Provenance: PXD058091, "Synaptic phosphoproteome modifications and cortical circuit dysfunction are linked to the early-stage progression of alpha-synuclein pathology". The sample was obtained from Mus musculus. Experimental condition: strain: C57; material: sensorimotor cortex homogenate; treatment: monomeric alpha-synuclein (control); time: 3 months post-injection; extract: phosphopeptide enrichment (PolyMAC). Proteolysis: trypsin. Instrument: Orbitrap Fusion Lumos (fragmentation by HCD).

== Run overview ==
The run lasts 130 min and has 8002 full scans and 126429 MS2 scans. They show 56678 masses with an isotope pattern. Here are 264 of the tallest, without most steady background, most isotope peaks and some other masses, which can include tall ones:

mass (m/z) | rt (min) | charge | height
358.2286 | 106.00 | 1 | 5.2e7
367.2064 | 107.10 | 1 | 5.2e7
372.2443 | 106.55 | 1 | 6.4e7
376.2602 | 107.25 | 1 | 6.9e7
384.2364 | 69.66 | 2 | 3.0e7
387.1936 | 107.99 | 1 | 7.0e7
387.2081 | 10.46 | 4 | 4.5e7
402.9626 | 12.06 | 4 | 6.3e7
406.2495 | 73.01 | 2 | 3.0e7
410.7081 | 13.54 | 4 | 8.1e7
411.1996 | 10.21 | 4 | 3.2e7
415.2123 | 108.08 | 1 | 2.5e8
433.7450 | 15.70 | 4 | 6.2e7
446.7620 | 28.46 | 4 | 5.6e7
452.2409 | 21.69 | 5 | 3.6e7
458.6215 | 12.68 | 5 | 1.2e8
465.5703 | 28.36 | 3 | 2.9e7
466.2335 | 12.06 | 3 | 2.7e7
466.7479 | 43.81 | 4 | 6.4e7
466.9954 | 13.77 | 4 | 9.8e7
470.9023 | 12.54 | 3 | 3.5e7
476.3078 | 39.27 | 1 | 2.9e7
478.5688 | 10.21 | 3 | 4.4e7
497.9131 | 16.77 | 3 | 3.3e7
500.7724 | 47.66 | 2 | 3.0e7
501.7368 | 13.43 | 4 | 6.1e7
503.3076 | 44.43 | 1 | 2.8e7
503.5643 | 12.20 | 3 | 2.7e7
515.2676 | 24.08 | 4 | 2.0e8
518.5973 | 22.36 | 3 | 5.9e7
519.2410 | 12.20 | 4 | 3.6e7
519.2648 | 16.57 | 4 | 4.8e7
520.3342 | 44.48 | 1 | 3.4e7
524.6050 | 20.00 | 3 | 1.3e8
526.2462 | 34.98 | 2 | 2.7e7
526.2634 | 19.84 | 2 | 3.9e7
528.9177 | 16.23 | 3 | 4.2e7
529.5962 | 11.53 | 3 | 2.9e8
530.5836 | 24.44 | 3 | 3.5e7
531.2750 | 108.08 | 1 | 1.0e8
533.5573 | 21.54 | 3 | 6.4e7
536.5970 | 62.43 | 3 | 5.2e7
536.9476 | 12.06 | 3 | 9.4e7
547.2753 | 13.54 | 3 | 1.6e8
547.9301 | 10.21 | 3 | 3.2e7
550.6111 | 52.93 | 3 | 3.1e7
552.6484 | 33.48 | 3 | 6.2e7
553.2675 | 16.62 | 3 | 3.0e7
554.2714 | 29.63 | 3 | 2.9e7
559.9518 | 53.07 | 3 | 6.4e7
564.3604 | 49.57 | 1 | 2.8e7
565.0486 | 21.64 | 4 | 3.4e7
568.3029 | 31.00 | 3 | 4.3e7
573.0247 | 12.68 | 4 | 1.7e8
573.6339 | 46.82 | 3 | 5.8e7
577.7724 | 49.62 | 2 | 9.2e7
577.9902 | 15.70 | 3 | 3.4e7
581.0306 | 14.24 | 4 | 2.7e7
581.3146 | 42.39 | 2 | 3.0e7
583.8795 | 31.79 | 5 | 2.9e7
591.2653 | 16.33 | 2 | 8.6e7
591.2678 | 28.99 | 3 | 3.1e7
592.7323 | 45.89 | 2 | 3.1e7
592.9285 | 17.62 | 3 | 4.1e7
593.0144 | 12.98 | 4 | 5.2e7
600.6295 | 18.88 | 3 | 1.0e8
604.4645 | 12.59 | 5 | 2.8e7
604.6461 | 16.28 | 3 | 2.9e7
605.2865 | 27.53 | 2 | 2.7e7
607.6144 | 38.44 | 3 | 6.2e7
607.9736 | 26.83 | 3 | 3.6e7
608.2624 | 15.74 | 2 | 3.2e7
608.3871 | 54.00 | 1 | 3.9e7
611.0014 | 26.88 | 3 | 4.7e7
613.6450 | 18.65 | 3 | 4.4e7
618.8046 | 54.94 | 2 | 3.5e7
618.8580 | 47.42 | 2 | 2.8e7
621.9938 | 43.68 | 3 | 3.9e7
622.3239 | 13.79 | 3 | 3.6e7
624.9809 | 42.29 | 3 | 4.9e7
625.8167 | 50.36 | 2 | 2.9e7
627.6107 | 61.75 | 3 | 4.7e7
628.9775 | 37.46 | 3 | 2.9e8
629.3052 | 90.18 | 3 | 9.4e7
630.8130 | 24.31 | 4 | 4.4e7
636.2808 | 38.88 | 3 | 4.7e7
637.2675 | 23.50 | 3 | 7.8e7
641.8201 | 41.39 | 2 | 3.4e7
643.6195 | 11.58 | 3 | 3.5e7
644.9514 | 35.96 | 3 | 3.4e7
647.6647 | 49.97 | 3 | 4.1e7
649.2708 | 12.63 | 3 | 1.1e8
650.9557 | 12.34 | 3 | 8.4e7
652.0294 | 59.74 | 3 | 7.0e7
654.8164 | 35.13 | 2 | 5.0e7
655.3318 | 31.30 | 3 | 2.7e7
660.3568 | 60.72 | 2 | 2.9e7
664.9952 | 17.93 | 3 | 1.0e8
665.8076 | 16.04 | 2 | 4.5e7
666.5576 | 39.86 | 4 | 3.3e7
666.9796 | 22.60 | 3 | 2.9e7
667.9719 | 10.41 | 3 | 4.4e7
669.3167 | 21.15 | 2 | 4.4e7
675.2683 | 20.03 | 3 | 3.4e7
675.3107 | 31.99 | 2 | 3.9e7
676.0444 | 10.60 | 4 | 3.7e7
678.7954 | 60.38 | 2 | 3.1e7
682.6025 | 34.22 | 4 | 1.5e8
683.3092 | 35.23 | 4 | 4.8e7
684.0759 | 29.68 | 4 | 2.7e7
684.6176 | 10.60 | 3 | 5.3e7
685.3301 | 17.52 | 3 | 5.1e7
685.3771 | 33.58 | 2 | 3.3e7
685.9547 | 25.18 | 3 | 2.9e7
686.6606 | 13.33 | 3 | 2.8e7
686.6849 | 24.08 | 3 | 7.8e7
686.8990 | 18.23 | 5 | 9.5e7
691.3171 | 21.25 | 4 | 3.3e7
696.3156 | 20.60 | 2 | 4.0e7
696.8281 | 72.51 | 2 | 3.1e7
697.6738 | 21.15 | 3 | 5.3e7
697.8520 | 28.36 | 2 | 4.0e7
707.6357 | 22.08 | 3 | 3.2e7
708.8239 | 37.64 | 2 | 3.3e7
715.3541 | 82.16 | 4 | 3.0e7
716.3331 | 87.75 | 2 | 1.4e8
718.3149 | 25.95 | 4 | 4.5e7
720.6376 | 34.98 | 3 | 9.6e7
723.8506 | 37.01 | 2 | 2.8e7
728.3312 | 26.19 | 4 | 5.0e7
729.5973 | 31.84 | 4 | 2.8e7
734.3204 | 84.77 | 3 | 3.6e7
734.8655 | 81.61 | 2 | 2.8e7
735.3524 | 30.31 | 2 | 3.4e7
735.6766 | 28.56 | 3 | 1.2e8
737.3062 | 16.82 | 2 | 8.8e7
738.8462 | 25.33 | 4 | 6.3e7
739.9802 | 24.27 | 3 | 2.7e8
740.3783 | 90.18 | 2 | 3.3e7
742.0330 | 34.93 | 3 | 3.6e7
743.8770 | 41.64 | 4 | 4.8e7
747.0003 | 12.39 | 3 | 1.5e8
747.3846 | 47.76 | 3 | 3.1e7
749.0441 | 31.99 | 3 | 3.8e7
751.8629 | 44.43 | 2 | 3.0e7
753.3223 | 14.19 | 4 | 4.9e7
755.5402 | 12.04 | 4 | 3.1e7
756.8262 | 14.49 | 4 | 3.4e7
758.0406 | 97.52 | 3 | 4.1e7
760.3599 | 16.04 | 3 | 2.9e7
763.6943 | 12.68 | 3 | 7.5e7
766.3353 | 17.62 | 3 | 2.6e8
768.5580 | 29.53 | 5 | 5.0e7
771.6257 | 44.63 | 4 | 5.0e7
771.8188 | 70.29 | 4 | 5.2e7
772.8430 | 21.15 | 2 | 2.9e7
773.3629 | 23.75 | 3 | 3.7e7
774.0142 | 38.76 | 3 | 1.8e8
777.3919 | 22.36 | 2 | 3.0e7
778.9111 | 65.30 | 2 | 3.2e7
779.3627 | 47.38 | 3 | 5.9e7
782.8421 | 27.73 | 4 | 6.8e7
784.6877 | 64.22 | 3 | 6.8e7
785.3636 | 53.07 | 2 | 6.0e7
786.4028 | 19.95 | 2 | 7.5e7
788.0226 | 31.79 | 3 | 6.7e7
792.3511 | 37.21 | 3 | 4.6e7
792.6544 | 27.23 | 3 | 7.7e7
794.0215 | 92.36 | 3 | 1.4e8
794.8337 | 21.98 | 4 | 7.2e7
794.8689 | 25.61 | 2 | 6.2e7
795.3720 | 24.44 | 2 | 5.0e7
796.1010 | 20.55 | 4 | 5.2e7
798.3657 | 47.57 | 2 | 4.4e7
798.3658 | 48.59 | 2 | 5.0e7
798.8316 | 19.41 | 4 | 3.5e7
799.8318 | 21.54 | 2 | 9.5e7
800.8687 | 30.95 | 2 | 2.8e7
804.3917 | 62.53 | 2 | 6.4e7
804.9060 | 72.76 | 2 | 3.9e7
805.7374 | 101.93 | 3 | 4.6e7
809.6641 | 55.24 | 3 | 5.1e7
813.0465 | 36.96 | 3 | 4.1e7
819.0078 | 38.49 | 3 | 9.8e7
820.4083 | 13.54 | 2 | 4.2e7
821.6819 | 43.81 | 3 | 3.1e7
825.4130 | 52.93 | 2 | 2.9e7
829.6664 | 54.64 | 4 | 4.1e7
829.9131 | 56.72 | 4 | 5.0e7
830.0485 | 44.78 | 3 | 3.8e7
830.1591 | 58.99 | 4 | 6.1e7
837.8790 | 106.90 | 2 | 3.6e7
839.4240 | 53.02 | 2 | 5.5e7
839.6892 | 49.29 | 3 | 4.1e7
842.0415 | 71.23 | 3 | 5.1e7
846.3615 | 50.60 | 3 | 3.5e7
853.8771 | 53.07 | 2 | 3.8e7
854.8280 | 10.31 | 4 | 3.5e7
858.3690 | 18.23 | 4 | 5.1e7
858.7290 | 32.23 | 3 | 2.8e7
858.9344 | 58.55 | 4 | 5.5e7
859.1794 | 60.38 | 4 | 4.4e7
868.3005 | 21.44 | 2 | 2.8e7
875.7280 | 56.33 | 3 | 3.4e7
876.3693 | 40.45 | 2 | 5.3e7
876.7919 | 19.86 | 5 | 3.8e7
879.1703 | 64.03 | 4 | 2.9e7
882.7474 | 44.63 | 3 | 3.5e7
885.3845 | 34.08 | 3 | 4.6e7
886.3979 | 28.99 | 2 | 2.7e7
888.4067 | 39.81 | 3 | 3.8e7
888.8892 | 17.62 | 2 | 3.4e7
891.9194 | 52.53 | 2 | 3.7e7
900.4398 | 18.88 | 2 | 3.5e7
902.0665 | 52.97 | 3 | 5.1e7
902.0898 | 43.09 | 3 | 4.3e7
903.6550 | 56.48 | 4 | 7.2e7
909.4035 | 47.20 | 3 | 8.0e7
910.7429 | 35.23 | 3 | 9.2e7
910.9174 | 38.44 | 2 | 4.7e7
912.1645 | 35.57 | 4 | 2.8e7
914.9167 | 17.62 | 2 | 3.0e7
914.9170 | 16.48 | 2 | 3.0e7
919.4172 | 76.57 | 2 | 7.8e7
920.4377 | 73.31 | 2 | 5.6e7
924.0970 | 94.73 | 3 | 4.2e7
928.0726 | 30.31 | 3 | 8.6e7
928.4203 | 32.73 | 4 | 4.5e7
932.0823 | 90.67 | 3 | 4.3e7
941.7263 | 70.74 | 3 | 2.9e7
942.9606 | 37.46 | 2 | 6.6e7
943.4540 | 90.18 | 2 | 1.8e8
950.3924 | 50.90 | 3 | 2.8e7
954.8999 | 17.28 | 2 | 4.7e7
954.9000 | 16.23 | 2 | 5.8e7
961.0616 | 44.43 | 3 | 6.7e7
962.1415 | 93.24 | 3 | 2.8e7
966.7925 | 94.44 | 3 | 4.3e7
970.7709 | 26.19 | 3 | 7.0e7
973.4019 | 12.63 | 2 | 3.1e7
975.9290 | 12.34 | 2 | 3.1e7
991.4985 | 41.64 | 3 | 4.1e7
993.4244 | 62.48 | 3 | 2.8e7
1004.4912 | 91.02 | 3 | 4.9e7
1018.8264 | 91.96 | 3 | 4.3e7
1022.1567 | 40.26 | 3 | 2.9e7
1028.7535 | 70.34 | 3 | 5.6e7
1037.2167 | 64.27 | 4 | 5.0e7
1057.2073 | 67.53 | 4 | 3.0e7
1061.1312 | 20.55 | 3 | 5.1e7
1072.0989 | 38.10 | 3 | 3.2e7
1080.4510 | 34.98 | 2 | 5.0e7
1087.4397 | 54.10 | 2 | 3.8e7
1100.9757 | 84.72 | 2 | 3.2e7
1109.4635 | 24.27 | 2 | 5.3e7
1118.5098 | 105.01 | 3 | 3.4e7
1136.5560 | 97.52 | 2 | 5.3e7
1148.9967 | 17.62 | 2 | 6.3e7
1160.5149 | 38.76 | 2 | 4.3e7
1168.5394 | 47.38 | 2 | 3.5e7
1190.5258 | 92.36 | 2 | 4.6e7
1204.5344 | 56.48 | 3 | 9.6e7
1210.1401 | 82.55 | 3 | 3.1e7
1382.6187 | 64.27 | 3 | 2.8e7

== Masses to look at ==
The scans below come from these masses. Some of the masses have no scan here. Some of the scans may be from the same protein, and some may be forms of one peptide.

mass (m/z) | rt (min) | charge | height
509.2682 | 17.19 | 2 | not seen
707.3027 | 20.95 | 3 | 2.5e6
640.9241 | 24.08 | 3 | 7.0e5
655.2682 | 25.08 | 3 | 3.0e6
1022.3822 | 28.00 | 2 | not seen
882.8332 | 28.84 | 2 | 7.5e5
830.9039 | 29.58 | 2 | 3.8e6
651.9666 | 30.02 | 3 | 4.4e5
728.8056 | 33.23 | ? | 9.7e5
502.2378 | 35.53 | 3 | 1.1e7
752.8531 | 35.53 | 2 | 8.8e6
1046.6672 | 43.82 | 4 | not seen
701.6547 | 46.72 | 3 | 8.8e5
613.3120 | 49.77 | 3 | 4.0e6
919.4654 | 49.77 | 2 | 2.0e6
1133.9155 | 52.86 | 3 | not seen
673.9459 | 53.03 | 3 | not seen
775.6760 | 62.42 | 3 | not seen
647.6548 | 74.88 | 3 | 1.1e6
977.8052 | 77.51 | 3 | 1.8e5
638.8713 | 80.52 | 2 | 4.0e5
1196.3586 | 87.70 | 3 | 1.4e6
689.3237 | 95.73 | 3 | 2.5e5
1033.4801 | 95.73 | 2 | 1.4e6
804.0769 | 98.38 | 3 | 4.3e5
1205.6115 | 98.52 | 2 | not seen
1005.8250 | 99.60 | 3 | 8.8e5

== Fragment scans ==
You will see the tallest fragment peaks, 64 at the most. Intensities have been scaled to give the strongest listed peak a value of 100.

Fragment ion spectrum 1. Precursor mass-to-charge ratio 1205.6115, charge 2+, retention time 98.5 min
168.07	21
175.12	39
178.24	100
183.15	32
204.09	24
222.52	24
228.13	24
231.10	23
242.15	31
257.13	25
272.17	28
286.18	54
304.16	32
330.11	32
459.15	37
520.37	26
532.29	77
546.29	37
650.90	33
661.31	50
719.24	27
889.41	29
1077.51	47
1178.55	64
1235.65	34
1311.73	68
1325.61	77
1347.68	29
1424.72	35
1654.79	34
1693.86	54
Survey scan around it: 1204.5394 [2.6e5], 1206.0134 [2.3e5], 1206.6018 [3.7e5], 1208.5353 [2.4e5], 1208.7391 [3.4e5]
Best hit: IATIQQTTEVFTSTLDDLEER, probability 99%
Protein: Gamma-aminobutyric acid type B receptor subunit 1 (Gabbr1, Q9WV18)
Peak identities: 1325.61 y11, 1178.55 y10, 286.18 b3, 661.31 y5, 1077.51 y9, 175.12 y1, 546.29 y4, 1654.79 y14, 304.16 y2, 889.41 y7

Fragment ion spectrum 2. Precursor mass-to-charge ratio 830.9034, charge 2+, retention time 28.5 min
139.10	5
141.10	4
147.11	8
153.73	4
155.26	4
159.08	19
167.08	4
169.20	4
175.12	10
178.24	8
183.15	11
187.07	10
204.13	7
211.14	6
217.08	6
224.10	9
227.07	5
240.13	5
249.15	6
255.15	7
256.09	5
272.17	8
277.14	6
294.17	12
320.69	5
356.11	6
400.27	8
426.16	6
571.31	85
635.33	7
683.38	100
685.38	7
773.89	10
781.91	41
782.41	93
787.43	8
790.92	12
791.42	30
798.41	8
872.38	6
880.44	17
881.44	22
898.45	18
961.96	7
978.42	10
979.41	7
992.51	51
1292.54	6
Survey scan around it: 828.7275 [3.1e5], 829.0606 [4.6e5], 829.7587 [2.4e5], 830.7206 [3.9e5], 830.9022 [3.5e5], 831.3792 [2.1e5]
Best hit: RHPPT(+79.97)PPDPSGGLPR, probability 90%
Protein: Gamma-aminobutyric acid type B receptor subunit 1 (Gabbr1, Q9WV18)
Peak identities: 683.38 y7, 571.31 b5-H3PO4, 992.51 y10, 781.91 parent-H3PO4²⁺, 880.44 b8-H3PO4, 294.17 b2, 183.15 int. LP-CO, 175.12 y1, 978.42 b8, 272.17 y2, 798.41 y8, 635.33 y13-H3PO4²⁺, 255.15 y2-NH3, 277.14 b2-NH3, 211.14 int. LP

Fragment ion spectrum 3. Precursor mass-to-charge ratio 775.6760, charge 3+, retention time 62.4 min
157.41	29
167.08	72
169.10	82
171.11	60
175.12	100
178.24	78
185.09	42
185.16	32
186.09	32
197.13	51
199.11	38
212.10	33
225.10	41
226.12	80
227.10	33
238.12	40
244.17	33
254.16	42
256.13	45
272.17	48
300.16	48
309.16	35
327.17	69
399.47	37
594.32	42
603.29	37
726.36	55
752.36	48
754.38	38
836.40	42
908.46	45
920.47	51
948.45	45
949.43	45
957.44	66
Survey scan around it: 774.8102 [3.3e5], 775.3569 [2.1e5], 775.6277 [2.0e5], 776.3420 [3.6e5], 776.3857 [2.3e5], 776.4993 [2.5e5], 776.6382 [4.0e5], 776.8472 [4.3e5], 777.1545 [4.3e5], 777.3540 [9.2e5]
Best hit: unidentified

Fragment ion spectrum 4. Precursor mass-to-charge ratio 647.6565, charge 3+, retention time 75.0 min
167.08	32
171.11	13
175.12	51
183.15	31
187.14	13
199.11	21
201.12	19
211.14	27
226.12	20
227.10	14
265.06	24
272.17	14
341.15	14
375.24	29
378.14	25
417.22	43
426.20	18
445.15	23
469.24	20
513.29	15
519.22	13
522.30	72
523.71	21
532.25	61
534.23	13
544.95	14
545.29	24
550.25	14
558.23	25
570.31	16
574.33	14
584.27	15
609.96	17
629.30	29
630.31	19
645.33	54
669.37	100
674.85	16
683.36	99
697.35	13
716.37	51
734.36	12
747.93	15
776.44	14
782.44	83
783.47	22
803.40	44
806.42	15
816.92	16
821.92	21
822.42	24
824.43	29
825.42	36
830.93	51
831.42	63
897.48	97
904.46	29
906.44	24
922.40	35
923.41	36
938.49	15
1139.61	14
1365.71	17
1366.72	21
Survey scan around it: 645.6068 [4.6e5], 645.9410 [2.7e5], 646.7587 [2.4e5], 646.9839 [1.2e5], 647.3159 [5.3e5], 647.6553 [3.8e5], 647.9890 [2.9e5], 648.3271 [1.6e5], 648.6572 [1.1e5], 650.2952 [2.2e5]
Best hit: LPS(+79.97)PTPENKDLFFVTR, probability 90%; LPSPT(+79.97)PENKDLFFVTR, probability 5%
Protein: Disabled homolog 2-interacting protein (Dab2ip, Q3UHC7)
Peak identities (first sequence): 669.37 y5, 683.36 y11²⁺, 897.48 y7, 522.30 y4, 175.12 y1, 183.15 a2, 375.24 y3, 211.14 b2, 378.14 b3, 558.23 b5-H2O, 1366.72 y11 M+1, 469.24 int. PENK, 1365.71 y11, 609.96 y15³⁺, 816.92 y14-H3PO4²⁺, 674.85 y11-NH3²⁺, 570.31 y9²⁺, 513.29 y8²⁺, 584.27 int. PENKD, 341.15 int. PEN, 1139.61 y9

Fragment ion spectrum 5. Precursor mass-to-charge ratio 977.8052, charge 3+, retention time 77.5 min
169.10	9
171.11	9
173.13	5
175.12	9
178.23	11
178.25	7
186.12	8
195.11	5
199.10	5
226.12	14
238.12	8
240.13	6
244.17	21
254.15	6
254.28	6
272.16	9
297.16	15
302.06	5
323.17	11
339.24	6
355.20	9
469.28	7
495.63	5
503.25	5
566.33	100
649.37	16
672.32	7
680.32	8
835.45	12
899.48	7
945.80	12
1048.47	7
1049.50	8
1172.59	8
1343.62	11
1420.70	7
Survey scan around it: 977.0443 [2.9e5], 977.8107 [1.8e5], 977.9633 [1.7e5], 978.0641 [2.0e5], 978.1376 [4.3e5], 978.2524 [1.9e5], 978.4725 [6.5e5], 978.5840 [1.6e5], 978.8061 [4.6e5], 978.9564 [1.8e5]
Best hit: VATLAEGKEWSLESSPAQNWT(+79.97)PPQPK, probability 90%
Protein: ADP-ribosylation factor GTPase-activating protein 1 (Arfgap1, Q9EPJ9)
Peak identities: 566.33 y5, 244.17 y2, 649.37 y6-H3PO4, 297.16 int. PAQ, 226.12 int. PQ, 835.45 y7-H3PO4, 1343.62 y11, 323.17 int. PPQ, 169.10 int. PA, 171.11 b2, 272.16 b3, 355.20 y3-NH3, 186.12 int. GK, 1172.59 b11, 899.48 b9, 469.28 y4, 672.32 y11²⁺, 254.15 b3-H2O, 195.11 int. PP

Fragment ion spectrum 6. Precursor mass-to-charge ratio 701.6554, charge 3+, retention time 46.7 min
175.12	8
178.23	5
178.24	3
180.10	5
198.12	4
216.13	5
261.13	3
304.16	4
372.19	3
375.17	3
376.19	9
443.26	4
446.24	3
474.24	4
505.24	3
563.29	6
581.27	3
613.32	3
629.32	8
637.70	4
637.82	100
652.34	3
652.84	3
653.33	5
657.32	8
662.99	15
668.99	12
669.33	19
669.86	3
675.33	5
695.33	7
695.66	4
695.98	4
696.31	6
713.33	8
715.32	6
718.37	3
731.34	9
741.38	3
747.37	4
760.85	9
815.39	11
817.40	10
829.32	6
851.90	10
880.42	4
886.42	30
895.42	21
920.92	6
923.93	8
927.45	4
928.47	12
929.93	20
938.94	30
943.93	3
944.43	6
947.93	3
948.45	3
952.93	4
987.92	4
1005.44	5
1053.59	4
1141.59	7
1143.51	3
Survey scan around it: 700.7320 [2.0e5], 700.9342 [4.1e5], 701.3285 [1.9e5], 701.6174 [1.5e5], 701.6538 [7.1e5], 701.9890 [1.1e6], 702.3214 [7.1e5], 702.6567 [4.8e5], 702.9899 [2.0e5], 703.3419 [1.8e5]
Best hit: KSSS(+79.97)LMDIREEELEGGSR, probability 95%
Protein: Alsin (Als2, Q920R0)
Peak identities: 637.82 y11²⁺, 938.94 y17-H3PO4²⁺, 895.42 y16-H3PO4²⁺, 669.33 parent-H3PO4³⁺ M+1, 668.99 parent-H3PO4³⁺, 815.39 b14-H3PO4²⁺, 817.40 y14²⁺, 851.90 y15-H3PO4²⁺, 731.34 b7-H3PO4, 376.19 y4, 760.85 y13²⁺, 175.12 y1, 695.33 y12²⁺, 829.32 b7, 944.43 y16²⁺, 696.31 parent-NH3³⁺ M+1, 1005.44 y9, 216.13 b2, 987.92 y17²⁺, 695.98 parent-NH3³⁺, 695.66 parent-H2O³⁺, 747.37 y7, 198.12 b2-H2O, 372.19 b4-H3PO4, 581.27 y10²⁺, 505.24 y5

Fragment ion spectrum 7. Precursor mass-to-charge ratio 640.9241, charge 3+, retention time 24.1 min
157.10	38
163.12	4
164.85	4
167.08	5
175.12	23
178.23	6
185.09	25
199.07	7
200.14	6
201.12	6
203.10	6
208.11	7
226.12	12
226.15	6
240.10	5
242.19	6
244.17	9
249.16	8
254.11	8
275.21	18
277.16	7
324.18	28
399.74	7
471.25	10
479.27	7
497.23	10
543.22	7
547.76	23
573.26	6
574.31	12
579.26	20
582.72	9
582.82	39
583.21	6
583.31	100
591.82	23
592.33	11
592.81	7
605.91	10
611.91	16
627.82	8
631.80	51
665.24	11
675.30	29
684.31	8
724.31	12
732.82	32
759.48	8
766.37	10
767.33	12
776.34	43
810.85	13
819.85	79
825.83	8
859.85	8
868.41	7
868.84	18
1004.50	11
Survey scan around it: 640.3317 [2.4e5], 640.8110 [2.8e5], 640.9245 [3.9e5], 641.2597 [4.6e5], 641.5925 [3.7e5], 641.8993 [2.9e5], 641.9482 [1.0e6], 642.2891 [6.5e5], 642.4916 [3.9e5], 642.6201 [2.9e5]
Best hit: SPSSDS(+79.97)WTC(+57.02)ADASTGRR, probability 98%
Protein: ADP-ribosylation factor GTPase-activating protein 1 (Arfgap1, Q9EPJ9)
Peak identities: 819.85 y15-H3PO4²⁺, 776.34 y14-H3PO4²⁺, 157.10 a2, 732.82 y13-H3PO4²⁺, 675.30 y12-H3PO4²⁺, 324.18 y6²⁺, 185.09 b2, 175.12 y1, 547.76 y10²⁺, 868.84 y15²⁺, 611.91 y16³⁺, 497.23 y9²⁺, 254.11 b3-H2O, 167.08 b2-H2O

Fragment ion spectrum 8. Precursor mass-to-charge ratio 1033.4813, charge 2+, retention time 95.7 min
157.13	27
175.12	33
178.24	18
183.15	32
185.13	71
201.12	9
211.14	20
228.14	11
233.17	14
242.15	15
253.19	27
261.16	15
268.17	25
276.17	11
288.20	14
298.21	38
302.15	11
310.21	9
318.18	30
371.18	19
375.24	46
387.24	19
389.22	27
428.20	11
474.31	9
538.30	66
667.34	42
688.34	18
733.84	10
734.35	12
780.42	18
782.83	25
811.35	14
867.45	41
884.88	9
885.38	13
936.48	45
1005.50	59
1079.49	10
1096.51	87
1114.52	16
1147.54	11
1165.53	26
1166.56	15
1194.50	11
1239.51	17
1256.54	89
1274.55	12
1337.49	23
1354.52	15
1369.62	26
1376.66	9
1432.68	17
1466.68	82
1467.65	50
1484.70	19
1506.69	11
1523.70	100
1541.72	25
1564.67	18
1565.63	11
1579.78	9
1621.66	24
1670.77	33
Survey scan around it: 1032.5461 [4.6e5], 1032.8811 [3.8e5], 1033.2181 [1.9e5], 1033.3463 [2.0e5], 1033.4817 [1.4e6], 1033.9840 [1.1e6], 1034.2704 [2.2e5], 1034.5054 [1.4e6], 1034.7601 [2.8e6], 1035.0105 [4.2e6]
Best hit: LAIFGPLC(+57.02)C(+57.02)S(+79.97)SLEYSIR, probability 90%; LAIFGPLC(+57.02)C(+57.02)SS(+79.97)LEYSIR, probability 10%
Protein: Netrin receptor UNC5C (Unc5c, O08747)
Peak identities (first sequence): 1523.70 y13-H3PO4, 1256.54 y10-H3PO4, 1096.51 y9-H3PO4, 1466.68 y12-H3PO4, 185.13 b2, 538.30 y4, 375.24 y3, 936.48 y8-H3PO4, 667.34 y5, 867.45 y7, 298.21 b3, 175.12 y1, 1670.77 y14-H3PO4, 183.15 int. PL-CO, 318.18 int. IFG, 157.13 a2, 389.22 int. AIFG, 1369.62 y11-H3PO4, 268.17 int. GPL, 782.83 y12²⁺, 1621.66 y13, 1337.49 y10-NH3, 211.14 int. PL, 371.18 int. PLC(+57.02), 1564.67 y12, 780.42 y6, 261.16 int. IF, 1354.52 y10, 288.20 y2, 811.35 y13²⁺, 233.17 int. IF-CO, 885.38 y14²⁺ M+1, 734.35 y12-H3PO4²⁺ M+1, 428.20 int. GPLC(+57.02), 1194.50 y9, 302.15 int. FGP, 733.84 y12-H3PO4²⁺, 201.12 int. SL, 884.88 y14²⁺

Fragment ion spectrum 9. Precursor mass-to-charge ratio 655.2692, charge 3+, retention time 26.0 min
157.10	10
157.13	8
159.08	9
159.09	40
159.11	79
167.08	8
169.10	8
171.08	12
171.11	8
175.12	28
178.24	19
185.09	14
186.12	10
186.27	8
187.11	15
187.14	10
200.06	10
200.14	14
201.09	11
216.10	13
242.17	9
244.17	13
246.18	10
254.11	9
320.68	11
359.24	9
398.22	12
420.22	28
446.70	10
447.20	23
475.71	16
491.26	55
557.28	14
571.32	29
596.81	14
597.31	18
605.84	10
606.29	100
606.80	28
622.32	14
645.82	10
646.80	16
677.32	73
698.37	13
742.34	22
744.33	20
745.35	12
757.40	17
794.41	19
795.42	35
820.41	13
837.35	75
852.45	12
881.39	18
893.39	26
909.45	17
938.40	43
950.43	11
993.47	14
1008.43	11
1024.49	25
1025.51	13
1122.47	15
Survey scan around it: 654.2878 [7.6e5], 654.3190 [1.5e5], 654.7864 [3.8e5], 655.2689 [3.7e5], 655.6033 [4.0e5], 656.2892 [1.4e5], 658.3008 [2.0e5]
Best hit: AKS(+79.97)PSSDSWTC(+57.02)ADASTGR, probability 60%; AKSPS(+79.97)SDSWTC(+57.02)ADASTGR, probability 15%; AKSPSS(+79.97)DSWTC(+57.02)ADASTGR, probability 15%; AKSPSSDS(+79.97)WTC(+57.02)ADASTGR, probability 5%
Protein: ADP-ribosylation factor GTPase-activating protein 1 (Arfgap1, Q9EPJ9)
Peak identities (first sequence): 606.29 y6, 837.35 y8, 677.32 y7, 491.26 y5, 938.40 y9, 159.09 imm. W, 420.22 y4, 175.12 y1, 742.34 b8-H3PO4, 200.14 b2

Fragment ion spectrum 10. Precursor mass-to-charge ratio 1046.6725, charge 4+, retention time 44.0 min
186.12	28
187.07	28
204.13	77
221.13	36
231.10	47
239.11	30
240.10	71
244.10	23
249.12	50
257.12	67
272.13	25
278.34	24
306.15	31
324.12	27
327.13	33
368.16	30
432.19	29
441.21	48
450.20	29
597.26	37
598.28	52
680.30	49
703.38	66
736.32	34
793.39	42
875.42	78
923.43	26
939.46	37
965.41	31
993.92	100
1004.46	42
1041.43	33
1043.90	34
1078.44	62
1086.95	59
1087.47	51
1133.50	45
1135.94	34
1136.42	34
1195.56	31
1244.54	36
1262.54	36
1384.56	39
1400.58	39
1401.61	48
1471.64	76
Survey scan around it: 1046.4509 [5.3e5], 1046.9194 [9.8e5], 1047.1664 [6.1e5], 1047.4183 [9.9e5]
Best hit: FTGYQTIQQQSSSETEGEGGNT(+79.97)ADAS(+79.97)SEEEGDRVEDGK, probability 15%; FTGYQTIQQQSSSETEGEGGNT(+79.97)ADASS(+79.97)EEEGDRVEDGK, probability 10%; FTGYQTIQQQSS(+79.97)S(+79.97)ETEGEGGNTADASSEEEGDRVEDGK, probability 5%; FTGYQTIQQQSSS(+79.97)ETEGEGGNT(+79.97)ADASSEEEGDRVEDGK, probability 5%
Protein: Hepatoma-derived growth factor-related protein 3 (Hdgfl3, Q9JMG7), if the peptide is right
Peak identities (first sequence): 875.42 y8, 204.13 y2, 703.38 y6, 249.12 b2, 680.30 b6-H2O, 1133.50 y10, 793.39 b7-H2O, 1004.46 y9, 939.46 b8, 597.26 b5, 221.13 a2, 1262.54 y11, 1244.54 y11-H2O, 1135.94 y22-H3PO4²⁺, 306.15 b3, 1195.56 b10, 450.20 int. TGYQ, 186.12 y2-H2O

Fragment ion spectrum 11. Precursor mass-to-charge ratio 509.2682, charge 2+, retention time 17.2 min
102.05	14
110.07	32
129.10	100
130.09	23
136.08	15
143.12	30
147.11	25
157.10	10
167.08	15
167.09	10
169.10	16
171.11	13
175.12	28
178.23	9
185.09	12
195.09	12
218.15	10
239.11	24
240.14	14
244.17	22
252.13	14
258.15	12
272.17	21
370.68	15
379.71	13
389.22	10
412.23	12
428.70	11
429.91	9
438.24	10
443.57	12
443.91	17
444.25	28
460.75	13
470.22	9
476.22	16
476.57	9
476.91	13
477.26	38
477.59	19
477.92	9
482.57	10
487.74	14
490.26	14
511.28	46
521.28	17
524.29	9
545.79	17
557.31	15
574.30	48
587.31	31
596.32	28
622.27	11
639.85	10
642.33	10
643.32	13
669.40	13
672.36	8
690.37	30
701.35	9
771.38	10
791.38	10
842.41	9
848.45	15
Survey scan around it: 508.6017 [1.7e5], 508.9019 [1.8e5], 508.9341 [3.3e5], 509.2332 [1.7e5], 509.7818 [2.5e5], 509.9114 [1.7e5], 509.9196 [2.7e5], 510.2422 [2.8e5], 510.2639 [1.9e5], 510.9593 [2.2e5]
Best hit: no confident match

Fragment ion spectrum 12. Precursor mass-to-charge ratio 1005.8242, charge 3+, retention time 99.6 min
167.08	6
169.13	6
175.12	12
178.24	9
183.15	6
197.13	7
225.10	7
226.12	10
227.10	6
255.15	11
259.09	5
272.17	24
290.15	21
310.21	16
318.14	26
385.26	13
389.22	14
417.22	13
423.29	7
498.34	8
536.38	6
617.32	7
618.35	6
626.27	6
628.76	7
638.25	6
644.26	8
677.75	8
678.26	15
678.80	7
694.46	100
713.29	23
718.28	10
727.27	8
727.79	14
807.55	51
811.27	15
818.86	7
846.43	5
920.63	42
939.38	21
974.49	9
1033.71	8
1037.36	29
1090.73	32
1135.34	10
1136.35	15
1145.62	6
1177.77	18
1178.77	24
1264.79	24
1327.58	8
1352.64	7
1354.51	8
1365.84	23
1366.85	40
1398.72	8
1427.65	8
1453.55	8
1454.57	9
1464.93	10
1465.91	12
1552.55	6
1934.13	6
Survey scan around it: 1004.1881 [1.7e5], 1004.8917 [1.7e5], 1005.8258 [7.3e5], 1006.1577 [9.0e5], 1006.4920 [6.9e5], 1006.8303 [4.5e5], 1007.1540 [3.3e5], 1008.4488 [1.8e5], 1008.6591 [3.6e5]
Best hit: SDSRS(+79.97)ES(+79.97)PEPGYVVTSSGLLLPVLLPR, probability 35%; SDS(+79.97)RSES(+79.97)PEPGYVVTSSGLLLPVLLPR, probability 30%; S(+79.97)DSRSES(+79.97)PEPGYVVTSSGLLLPVLLPR, probability 30%
Protein: Alsin (Als2, Q920R0)
Peak identities (first sequence): 694.46 y6, 807.55 y7, 920.63 y8, 1090.73 y10, 1037.36 b9-H3PO4, 318.14 int. PGY, 1264.79 y12, 1178.77 y11 M+1, 272.17 y2, 1365.84 y13, 1177.77 y11, 310.21 int. LPV, 811.27 b7-H3PO4, 417.22 int. PGYV, 385.26 y3, 175.12 y1, 255.15 y2-NH3, 1464.93 y14, 1135.34 b9, 644.26 b6-H3PO4, 1033.71 y9, 677.75 b12-H3PO4²⁺, 1453.55 b13-H3PO4, 1354.51 b12-H3PO4, 498.34 y4, 197.13 int. PV, 423.29 int. LLPV, 227.10 int. PE, 169.13 int. PV-CO

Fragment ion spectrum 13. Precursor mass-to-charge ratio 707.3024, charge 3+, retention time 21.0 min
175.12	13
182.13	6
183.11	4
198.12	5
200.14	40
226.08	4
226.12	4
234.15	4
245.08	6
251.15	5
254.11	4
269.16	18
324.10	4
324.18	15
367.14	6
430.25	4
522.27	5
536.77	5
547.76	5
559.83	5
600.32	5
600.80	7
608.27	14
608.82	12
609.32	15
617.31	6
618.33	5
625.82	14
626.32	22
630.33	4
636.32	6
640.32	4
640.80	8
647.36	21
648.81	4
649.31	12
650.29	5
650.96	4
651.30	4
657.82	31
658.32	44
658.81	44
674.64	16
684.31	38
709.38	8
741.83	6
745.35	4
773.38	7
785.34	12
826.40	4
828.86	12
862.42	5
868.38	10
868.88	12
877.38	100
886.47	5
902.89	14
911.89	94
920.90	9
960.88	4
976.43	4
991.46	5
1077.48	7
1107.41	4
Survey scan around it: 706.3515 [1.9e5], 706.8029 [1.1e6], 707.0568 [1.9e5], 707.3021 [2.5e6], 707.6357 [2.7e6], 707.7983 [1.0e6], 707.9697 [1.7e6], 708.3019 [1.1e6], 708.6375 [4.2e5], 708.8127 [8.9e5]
Against scan 7, the neutral mass is about 199.13 Da heavier. Recurring here: scan 7's y1, y6²⁺ and y10²⁺.
Best hit: AKS(+79.97)PSSDSWTC(+57.02)ADASTGRR, probability 99%
Protein: ADP-ribosylation factor GTPase-activating protein 1 (Arfgap1, Q9EPJ9)
Peak identities: 877.38 y16²⁺, 911.89 y17-H3PO4²⁺, 200.14 b2, 684.31 y12²⁺, 647.36 y6, 269.16 b3-H3PO4, 674.64 parent-H3PO4³⁺, 324.18 y6²⁺, 175.12 y1, 828.86 y15²⁺, 868.88 y16-NH3²⁺, 785.34 y14²⁺, 868.38 y16-H2O²⁺, 640.80 y11²⁺, 1077.48 y10-NH3, 182.13 b2-H2O, 367.14 b3, 741.83 y13²⁺, 547.76 y10²⁺, 976.43 y9-NH3, 960.88 y17²⁺, 183.11 b2-NH3, 745.35 y7-NH3, 630.33 y6-NH3

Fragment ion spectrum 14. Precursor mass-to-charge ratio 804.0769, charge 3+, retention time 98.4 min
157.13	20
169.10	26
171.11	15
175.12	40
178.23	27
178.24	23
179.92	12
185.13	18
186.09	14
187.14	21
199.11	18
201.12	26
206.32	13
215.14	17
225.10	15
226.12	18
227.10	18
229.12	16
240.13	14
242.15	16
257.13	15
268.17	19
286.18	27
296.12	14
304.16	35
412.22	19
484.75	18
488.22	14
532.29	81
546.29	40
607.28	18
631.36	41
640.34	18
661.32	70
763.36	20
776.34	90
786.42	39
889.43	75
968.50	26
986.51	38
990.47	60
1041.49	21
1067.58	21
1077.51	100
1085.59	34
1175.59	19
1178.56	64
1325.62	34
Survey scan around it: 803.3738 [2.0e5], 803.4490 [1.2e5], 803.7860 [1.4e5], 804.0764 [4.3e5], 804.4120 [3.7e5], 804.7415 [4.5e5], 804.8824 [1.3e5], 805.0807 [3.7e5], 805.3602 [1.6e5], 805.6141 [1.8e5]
The same neutral mass as scan 1, at another charge and at about the same time. The peaks in common include that scan's y1, y2, y4, y5, y7, y9, y10 and y11.
Best hit: IATIQQTTEVFTSTLDDLEER, probability 99%
Protein: Gamma-aminobutyric acid type B receptor subunit 1 (Gabbr1, Q9WV18)
Peak identities: 1077.51 y9, 776.34 y6, 889.43 y7, 661.32 y5, 1178.56 y10, 990.47 y8, 546.29 y4, 175.12 y1, 986.51 b9, 304.16 y2, 1085.59 b10, 1325.62 y11, 286.18 b3, 968.50 b9-H2O, 201.12 int. EV-CO, 187.14 int. TI-CO, 1067.58 b10-H2O, 157.13 a2, 268.17 b3-H2O, 185.13 b2, 215.14 int. TI, 242.15 int. IQ, 229.12 int. EV

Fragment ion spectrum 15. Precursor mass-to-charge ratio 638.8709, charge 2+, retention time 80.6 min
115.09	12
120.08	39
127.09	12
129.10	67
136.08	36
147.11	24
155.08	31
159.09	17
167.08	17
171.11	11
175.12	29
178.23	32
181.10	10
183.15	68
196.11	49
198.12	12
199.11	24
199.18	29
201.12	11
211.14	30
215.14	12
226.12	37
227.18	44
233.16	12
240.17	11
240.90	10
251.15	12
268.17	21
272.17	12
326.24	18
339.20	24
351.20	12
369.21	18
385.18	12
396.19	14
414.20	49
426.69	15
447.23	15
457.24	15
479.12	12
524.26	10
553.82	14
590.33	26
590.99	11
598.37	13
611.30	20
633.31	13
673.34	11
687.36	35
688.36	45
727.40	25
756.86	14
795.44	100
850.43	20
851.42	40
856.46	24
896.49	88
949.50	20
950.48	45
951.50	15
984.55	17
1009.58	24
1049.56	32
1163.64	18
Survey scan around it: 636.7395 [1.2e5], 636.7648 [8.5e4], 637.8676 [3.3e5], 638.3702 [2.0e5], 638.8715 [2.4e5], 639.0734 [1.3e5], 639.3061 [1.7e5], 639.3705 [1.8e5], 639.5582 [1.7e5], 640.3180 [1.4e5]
Best hit: IGPITPLQFYK, probability 99%
Protein: Bleomycin hydrolase (Blmh, Q8R016)
Peak identities: 795.44 y6, 896.49 y7, 129.10 y1-H2O, 120.08 imm. F, 136.08 imm. Y, 339.20 int. PLQ, 147.11 y1, 1009.58 y8, 268.17 b3, 1163.64 y10, 369.21 int. GPIT, 457.24 y3, 553.82 y9²⁺, 240.17 a3, 171.11 b2

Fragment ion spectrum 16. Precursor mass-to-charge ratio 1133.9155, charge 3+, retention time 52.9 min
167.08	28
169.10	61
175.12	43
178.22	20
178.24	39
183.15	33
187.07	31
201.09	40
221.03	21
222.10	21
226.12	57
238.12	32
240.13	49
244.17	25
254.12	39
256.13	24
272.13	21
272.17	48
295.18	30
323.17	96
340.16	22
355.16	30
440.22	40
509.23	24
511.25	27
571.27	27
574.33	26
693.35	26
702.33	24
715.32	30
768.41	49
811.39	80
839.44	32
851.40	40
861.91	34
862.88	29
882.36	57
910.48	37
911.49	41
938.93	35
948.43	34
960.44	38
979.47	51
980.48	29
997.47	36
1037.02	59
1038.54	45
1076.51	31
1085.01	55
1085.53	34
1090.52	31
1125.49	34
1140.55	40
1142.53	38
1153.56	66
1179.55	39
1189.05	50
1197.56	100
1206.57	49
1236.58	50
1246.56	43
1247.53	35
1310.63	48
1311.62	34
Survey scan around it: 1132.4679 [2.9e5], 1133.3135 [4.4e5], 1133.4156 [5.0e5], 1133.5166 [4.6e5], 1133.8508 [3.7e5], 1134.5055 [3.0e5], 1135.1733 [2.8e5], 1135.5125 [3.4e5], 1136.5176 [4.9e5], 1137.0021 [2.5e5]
Best hit: no confident match

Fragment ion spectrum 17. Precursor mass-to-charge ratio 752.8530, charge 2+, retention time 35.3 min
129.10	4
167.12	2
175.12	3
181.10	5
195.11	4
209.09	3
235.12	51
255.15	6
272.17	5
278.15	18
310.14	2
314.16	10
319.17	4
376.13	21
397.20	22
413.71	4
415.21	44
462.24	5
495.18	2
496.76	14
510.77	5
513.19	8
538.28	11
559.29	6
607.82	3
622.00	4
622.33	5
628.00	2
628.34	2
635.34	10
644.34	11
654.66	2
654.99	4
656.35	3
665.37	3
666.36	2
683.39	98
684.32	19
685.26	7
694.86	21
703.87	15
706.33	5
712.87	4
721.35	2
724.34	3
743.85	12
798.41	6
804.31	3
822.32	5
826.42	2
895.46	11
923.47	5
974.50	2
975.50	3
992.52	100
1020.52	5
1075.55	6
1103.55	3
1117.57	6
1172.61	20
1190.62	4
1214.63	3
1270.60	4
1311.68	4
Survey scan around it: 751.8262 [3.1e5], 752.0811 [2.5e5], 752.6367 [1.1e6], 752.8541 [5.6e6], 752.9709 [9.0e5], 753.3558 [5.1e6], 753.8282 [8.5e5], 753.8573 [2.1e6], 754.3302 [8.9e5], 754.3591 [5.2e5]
Compared with scan 2, this peptide measures about 156.10 Da lighter. Shared peaks include scan 2's y1, y2, y7, y8 and y10. Moved by the same mass: scan 2's b8 to 822.32 (b7 here).
Best hit: HPPT(+79.97)PPDPSGGLPR, probability 99%
Protein: Gamma-aminobutyric acid type B receptor subunit 1 (Gabbr1, Q9WV18)
Peak identities: 992.52 y10, 683.39 y7, 235.12 b2, 415.21 b4-H3PO4, 376.13 int. PPT(+79.97), 1172.61 y12-H3PO4, 684.32 y13²⁺, 703.87 parent-H3PO4²⁺, 496.76 y10²⁺, 743.85 parent-H2O²⁺, 895.46 y9, 538.28 y11-H3PO4²⁺, 314.16 b3-H2O, 635.34 y13-H3PO4²⁺, 513.19 b4, 685.26 int. PPT(+79.97)PPD, 255.15 y2-NH3, 1075.55 y11-H3PO4, 798.41 y8, 272.17 y2, 822.32 b7, 1270.60 y12, 195.11 int. PP, 975.50 y10-NH3, 665.37 y7-H2O, 724.34 b7-H3PO4, 175.12 y1, 804.31 b7-H2O, 495.18 b4-H2O, 974.50 y10-H2O, 310.14 int. PPD, 666.36 y7-NH3, 167.12 int. PP-CO

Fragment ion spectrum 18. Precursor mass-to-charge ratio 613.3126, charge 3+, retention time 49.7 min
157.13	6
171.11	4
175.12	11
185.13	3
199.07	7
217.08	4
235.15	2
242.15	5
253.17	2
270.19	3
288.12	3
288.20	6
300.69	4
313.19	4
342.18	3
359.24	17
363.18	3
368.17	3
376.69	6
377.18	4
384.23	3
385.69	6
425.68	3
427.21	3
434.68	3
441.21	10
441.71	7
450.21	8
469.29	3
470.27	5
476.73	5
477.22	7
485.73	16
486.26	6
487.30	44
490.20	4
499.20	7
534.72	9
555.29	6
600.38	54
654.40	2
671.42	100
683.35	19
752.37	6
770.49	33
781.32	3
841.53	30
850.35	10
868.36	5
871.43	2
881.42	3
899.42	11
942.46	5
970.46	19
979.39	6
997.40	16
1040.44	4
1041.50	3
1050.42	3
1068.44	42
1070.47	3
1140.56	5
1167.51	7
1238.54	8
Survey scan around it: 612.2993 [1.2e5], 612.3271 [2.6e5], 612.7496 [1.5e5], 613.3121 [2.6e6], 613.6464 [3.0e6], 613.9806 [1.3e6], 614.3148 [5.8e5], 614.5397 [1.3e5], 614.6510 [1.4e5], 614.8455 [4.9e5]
Best hit: LRTDS(+79.97)QSEAVAIQAIR, probability 85%; LRT(+79.97)DSQSEAVAIQAIR, probability 10%
Protein: Arf-GAP with GTPase, ANK repeat and PH domain-containing protein 2 (Agap2, Q3UHD9)
Peak identities (first sequence): 671.42 y6, 600.38 y5, 487.30 y4, 1068.44 b9, 770.49 y7, 841.53 y8, 970.46 b9-H3PO4, 683.35 b6-H3PO4, 359.24 y3, 997.40 b8, 485.73 b9-H3PO4²⁺, 175.12 y1, 899.42 b8-H3PO4, 850.35 b7-H2O, 534.72 b9²⁺, 1238.54 b11, 450.21 b8-H3PO4²⁺, 1167.51 b10, 499.20 b8²⁺, 199.07 int. TD-H2O, 288.20 y2, 157.13 int. AI-CO, 385.69 b7-H3PO4²⁺, 979.39 b8-H2O, 555.29 b5-H3PO4, 1140.56 b11-H3PO4, 868.36 b7, 470.27 y4-NH3, 242.15 int. IQ, 217.08 int. TD, 313.19 int. AIQ, 490.20 b8-H2O²⁺, 1040.44 a9, 300.69 y5²⁺, 171.11 int. AV, 781.32 b6, 1050.42 b9-H2O, 425.68 b7-H2O²⁺, 288.12 int. SEA, 384.23 int. AIQA, 270.19 b2, 469.29 y4-H2O, 342.18 b6-H3PO4²⁺, 434.68 b7²⁺, 185.13 int. AI, 654.40 y6-NH3, 253.17 b2-NH3

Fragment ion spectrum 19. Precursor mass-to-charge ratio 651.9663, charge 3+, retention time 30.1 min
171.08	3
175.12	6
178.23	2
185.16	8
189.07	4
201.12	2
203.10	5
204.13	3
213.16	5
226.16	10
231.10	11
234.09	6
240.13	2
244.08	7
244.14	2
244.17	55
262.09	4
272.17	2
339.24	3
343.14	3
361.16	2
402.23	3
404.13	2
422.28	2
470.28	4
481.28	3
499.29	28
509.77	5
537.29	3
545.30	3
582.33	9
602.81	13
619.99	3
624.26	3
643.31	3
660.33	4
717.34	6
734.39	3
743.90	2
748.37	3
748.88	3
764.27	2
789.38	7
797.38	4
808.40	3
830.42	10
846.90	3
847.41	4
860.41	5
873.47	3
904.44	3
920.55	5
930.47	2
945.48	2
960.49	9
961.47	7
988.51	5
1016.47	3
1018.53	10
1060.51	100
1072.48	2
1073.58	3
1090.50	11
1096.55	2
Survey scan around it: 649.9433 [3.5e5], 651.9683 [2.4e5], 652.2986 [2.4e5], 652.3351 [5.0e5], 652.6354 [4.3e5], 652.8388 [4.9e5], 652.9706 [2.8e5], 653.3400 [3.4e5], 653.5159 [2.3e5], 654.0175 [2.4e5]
Best hit: C(+57.02)TVC(+57.02)NEATPIKT(+79.97)PPTGK, probability 99%
Protein: Type 2 phosphatidylinositol 4,5-bisphosphate 4-phosphatase (Pip4p2, Q9CZX7)
Peak identities: 499.29 y5, 1018.53 y9, 582.33 y6-H3PO4, 244.08 b2-H2O, 234.09 a2, 920.55 y9-H3PO4, 509.77 y9²⁺, 262.09 b2, 847.41 y15²⁺ M+1, 660.33 y12²⁺, 797.38 y14²⁺, 846.90 y15²⁺, 808.40 y7, 343.14 b3-H2O, 339.24 int. PIK, 402.23 y4, 481.28 y5-H2O, 748.37 y14-H3PO4²⁺, 204.13 y2, 764.27 b6, 361.16 b3

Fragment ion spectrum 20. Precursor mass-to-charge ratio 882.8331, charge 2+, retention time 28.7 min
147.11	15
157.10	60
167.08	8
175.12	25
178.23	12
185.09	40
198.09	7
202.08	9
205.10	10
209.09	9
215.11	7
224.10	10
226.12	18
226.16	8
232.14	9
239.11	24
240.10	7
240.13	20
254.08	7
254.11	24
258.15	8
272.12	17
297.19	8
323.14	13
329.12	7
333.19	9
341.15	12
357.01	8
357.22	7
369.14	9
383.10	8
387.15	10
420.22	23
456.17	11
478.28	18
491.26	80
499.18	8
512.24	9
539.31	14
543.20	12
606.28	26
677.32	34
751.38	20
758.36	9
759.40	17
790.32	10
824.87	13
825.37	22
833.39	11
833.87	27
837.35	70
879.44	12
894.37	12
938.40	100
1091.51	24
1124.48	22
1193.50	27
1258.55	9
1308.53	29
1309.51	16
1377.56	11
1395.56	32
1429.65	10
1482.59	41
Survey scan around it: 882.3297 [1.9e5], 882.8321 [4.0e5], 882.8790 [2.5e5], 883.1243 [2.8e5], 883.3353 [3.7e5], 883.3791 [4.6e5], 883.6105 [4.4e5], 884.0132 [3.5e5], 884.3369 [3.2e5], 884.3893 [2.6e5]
Best hit: SPSSDS(+79.97)WTC(+57.02)ADASTGR, probability 98%
Protein: ADP-ribosylation factor GTPase-activating protein 1 (Arfgap1, Q9EPJ9)
Peak identities: 938.40 y9, 491.26 y5, 837.35 y8, 157.10 a2, 1482.59 y14-H3PO4, 185.09 b2, 677.32 y7, 1395.56 y13-H3PO4, 1308.53 y12-H3PO4, 1193.50 y11-H3PO4, 606.28 y6, 175.12 y1, 254.11 b3-H2O, 420.22 y4, 1124.48 y10, 272.12 b3, 543.20 b6-H3PO4, 341.15 b4-H2O, 456.17 b5-H2O, 387.15 int. PSSD, 790.32 y15-H3PO4²⁺, 333.19 y3, 232.14 y2, 167.08 b2-H2O, 215.11 y2-NH3

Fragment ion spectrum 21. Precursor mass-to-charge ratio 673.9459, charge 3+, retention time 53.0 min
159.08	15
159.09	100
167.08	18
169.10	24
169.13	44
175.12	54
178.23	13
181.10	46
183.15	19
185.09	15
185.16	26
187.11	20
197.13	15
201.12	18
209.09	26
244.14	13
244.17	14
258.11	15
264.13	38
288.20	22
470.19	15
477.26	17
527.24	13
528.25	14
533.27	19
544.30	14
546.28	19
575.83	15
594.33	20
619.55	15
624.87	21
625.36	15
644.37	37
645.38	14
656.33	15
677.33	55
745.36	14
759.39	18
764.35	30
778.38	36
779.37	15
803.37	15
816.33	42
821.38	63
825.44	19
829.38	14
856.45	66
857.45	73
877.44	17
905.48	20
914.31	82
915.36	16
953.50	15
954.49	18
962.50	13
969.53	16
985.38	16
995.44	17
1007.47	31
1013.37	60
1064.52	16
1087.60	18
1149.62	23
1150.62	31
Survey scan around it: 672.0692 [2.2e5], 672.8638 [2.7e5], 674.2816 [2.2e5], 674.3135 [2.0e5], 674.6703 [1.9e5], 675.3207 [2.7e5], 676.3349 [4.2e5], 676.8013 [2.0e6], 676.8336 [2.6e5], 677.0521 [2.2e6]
Best hit: RSSDS(+79.97)WDVWGSGSASNNK, probability 55%; RSS(+79.97)DSWDVWGSGSASNNK, probability 25%; RS(+79.97)SDSWDVWGSGSASNNK, probability 10%
Protein: ADP-ribosylation factor GTPase-activating protein 1 (Arfgap1, Q9EPJ9)
Peak identities (first sequence): 159.09 imm. W, 914.31 b7, 821.38 y9, 1013.37 b8, 677.33 y7, 816.33 b7-H3PO4, 764.35 y8, 533.27 y5, 985.38 a8, 803.37 y9-H2O, 244.14 b2

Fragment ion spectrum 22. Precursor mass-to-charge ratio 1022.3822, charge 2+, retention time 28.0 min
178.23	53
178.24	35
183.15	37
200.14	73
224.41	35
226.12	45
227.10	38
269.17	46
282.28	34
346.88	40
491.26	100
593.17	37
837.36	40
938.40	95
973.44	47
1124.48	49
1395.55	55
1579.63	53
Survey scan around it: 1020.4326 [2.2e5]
Best hit: AKS(+79.97)PSSDS(+79.97)WTC(+57.02)ADASTGR, probability 45%; AKS(+79.97)PSS(+79.97)DSWTC(+57.02)ADASTGR, probability 35%; AKS(+79.97)PS(+79.97)SDSWTC(+57.02)ADASTGR, probability 10%
Protein: ADP-ribosylation factor GTPase-activating protein 1 (Arfgap1, Q9EPJ9)
Peak identities (first sequence): 491.26 y5, 938.40 y9, 200.14 b2, 1395.55 y13-H3PO4, 1579.63 y15-H3PO4, 1124.48 y10

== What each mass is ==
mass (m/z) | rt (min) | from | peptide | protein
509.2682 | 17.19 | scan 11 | not assigned | -
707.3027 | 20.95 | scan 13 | AKS(+79.97)PSSDSWTC(+57.02)ADASTGRR | Arfgap1
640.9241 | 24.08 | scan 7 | SPSSDS(+79.97)WTC(+57.02)ADASTGRR | Arfgap1
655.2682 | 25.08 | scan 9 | AKS(+79.97)PSSDSWTC(+57.02)ADASTGR (site uncertain) | Arfgap1
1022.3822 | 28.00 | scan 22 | AKS(+79.97)PSSDS(+79.97)WTC(+57.02)ADASTGR (site uncertain) | Arfgap1
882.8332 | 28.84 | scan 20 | SPSSDS(+79.97)WTC(+57.02)ADASTGR | Arfgap1
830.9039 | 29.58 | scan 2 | RHPPT(+79.97)PPDPSGGLPR | Gabbr1
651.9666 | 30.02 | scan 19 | C(+57.02)TVC(+57.02)NEATPIKT(+79.97)PPTGK | Pip4p2
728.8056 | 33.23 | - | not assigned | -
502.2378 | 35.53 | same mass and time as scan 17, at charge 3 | HPPT(+79.97)PPDPSGGLPR | Gabbr1
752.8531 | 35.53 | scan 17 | HPPT(+79.97)PPDPSGGLPR | Gabbr1
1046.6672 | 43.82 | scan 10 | FTGYQTIQQQSSSETEGEGGNT(+79.97)ADAS(+79.97)SEEEGDRVEDGK (only a guess) | Hdgfl3, if the peptide is right
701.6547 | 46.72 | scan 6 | KSSS(+79.97)LMDIREEELEGGSR | Als2
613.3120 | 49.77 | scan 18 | LRTDS(+79.97)QSEAVAIQAIR (site uncertain) | Agap2
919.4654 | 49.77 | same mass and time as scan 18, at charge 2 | LRTDS(+79.97)QSEAVAIQAIR (site uncertain) | Agap2
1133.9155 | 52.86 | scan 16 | not assigned | -
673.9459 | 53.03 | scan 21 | RSSDS(+79.97)WDVWGSGSASNNK (site uncertain) | Arfgap1
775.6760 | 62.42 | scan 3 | not assigned | -
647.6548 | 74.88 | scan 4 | LPS(+79.97)PTPENKDLFFVTR (site uncertain) | Dab2ip
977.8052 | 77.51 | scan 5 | VATLAEGKEWSLESSPAQNWT(+79.97)PPQPK | Arfgap1
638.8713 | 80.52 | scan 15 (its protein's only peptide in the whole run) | IGPITPLQFYK | Blmh (rests on one peptide)
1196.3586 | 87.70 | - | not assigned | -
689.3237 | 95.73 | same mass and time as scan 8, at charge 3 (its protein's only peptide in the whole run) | LAIFGPLC(+57.02)C(+57.02)S(+79.97)SLEYSIR (site uncertain) | Unc5c (rests on one peptide)
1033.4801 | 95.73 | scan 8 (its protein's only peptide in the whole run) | LAIFGPLC(+57.02)C(+57.02)S(+79.97)SLEYSIR (site uncertain) | Unc5c (rests on one peptide)
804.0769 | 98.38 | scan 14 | IATIQQTTEVFTSTLDDLEER | Gabbr1
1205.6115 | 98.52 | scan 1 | IATIQQTTEVFTSTLDDLEER | Gabbr1
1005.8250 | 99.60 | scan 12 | SDSRS(+79.97)ES(+79.97)PEPGYVVTSSGLLLPVLLPR (site uncertain) | Als2

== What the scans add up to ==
- Scans 1, 2, 14 and 17: 3 peptides of Gamma-aminobutyric acid type B receptor subunit 1 (Gabbr1, Q9WV18). These scans cover residues 308-328 and 925-939 of its 960 residues.
- Scans 5, 7, 9, 13, 20, 21 and 22: 6 peptides of ADP-ribosylation factor GTPase-activating protein 1 (Arfgap1, Q9EPJ9). These scans cover residues 115-140 and 340-375 of its 414 residues.
- Scans 6 and 12: 2 peptides of Alsin (Als2, Q920R0). These scans cover residues 457-474 and 1452-1478 of its 1651 residues.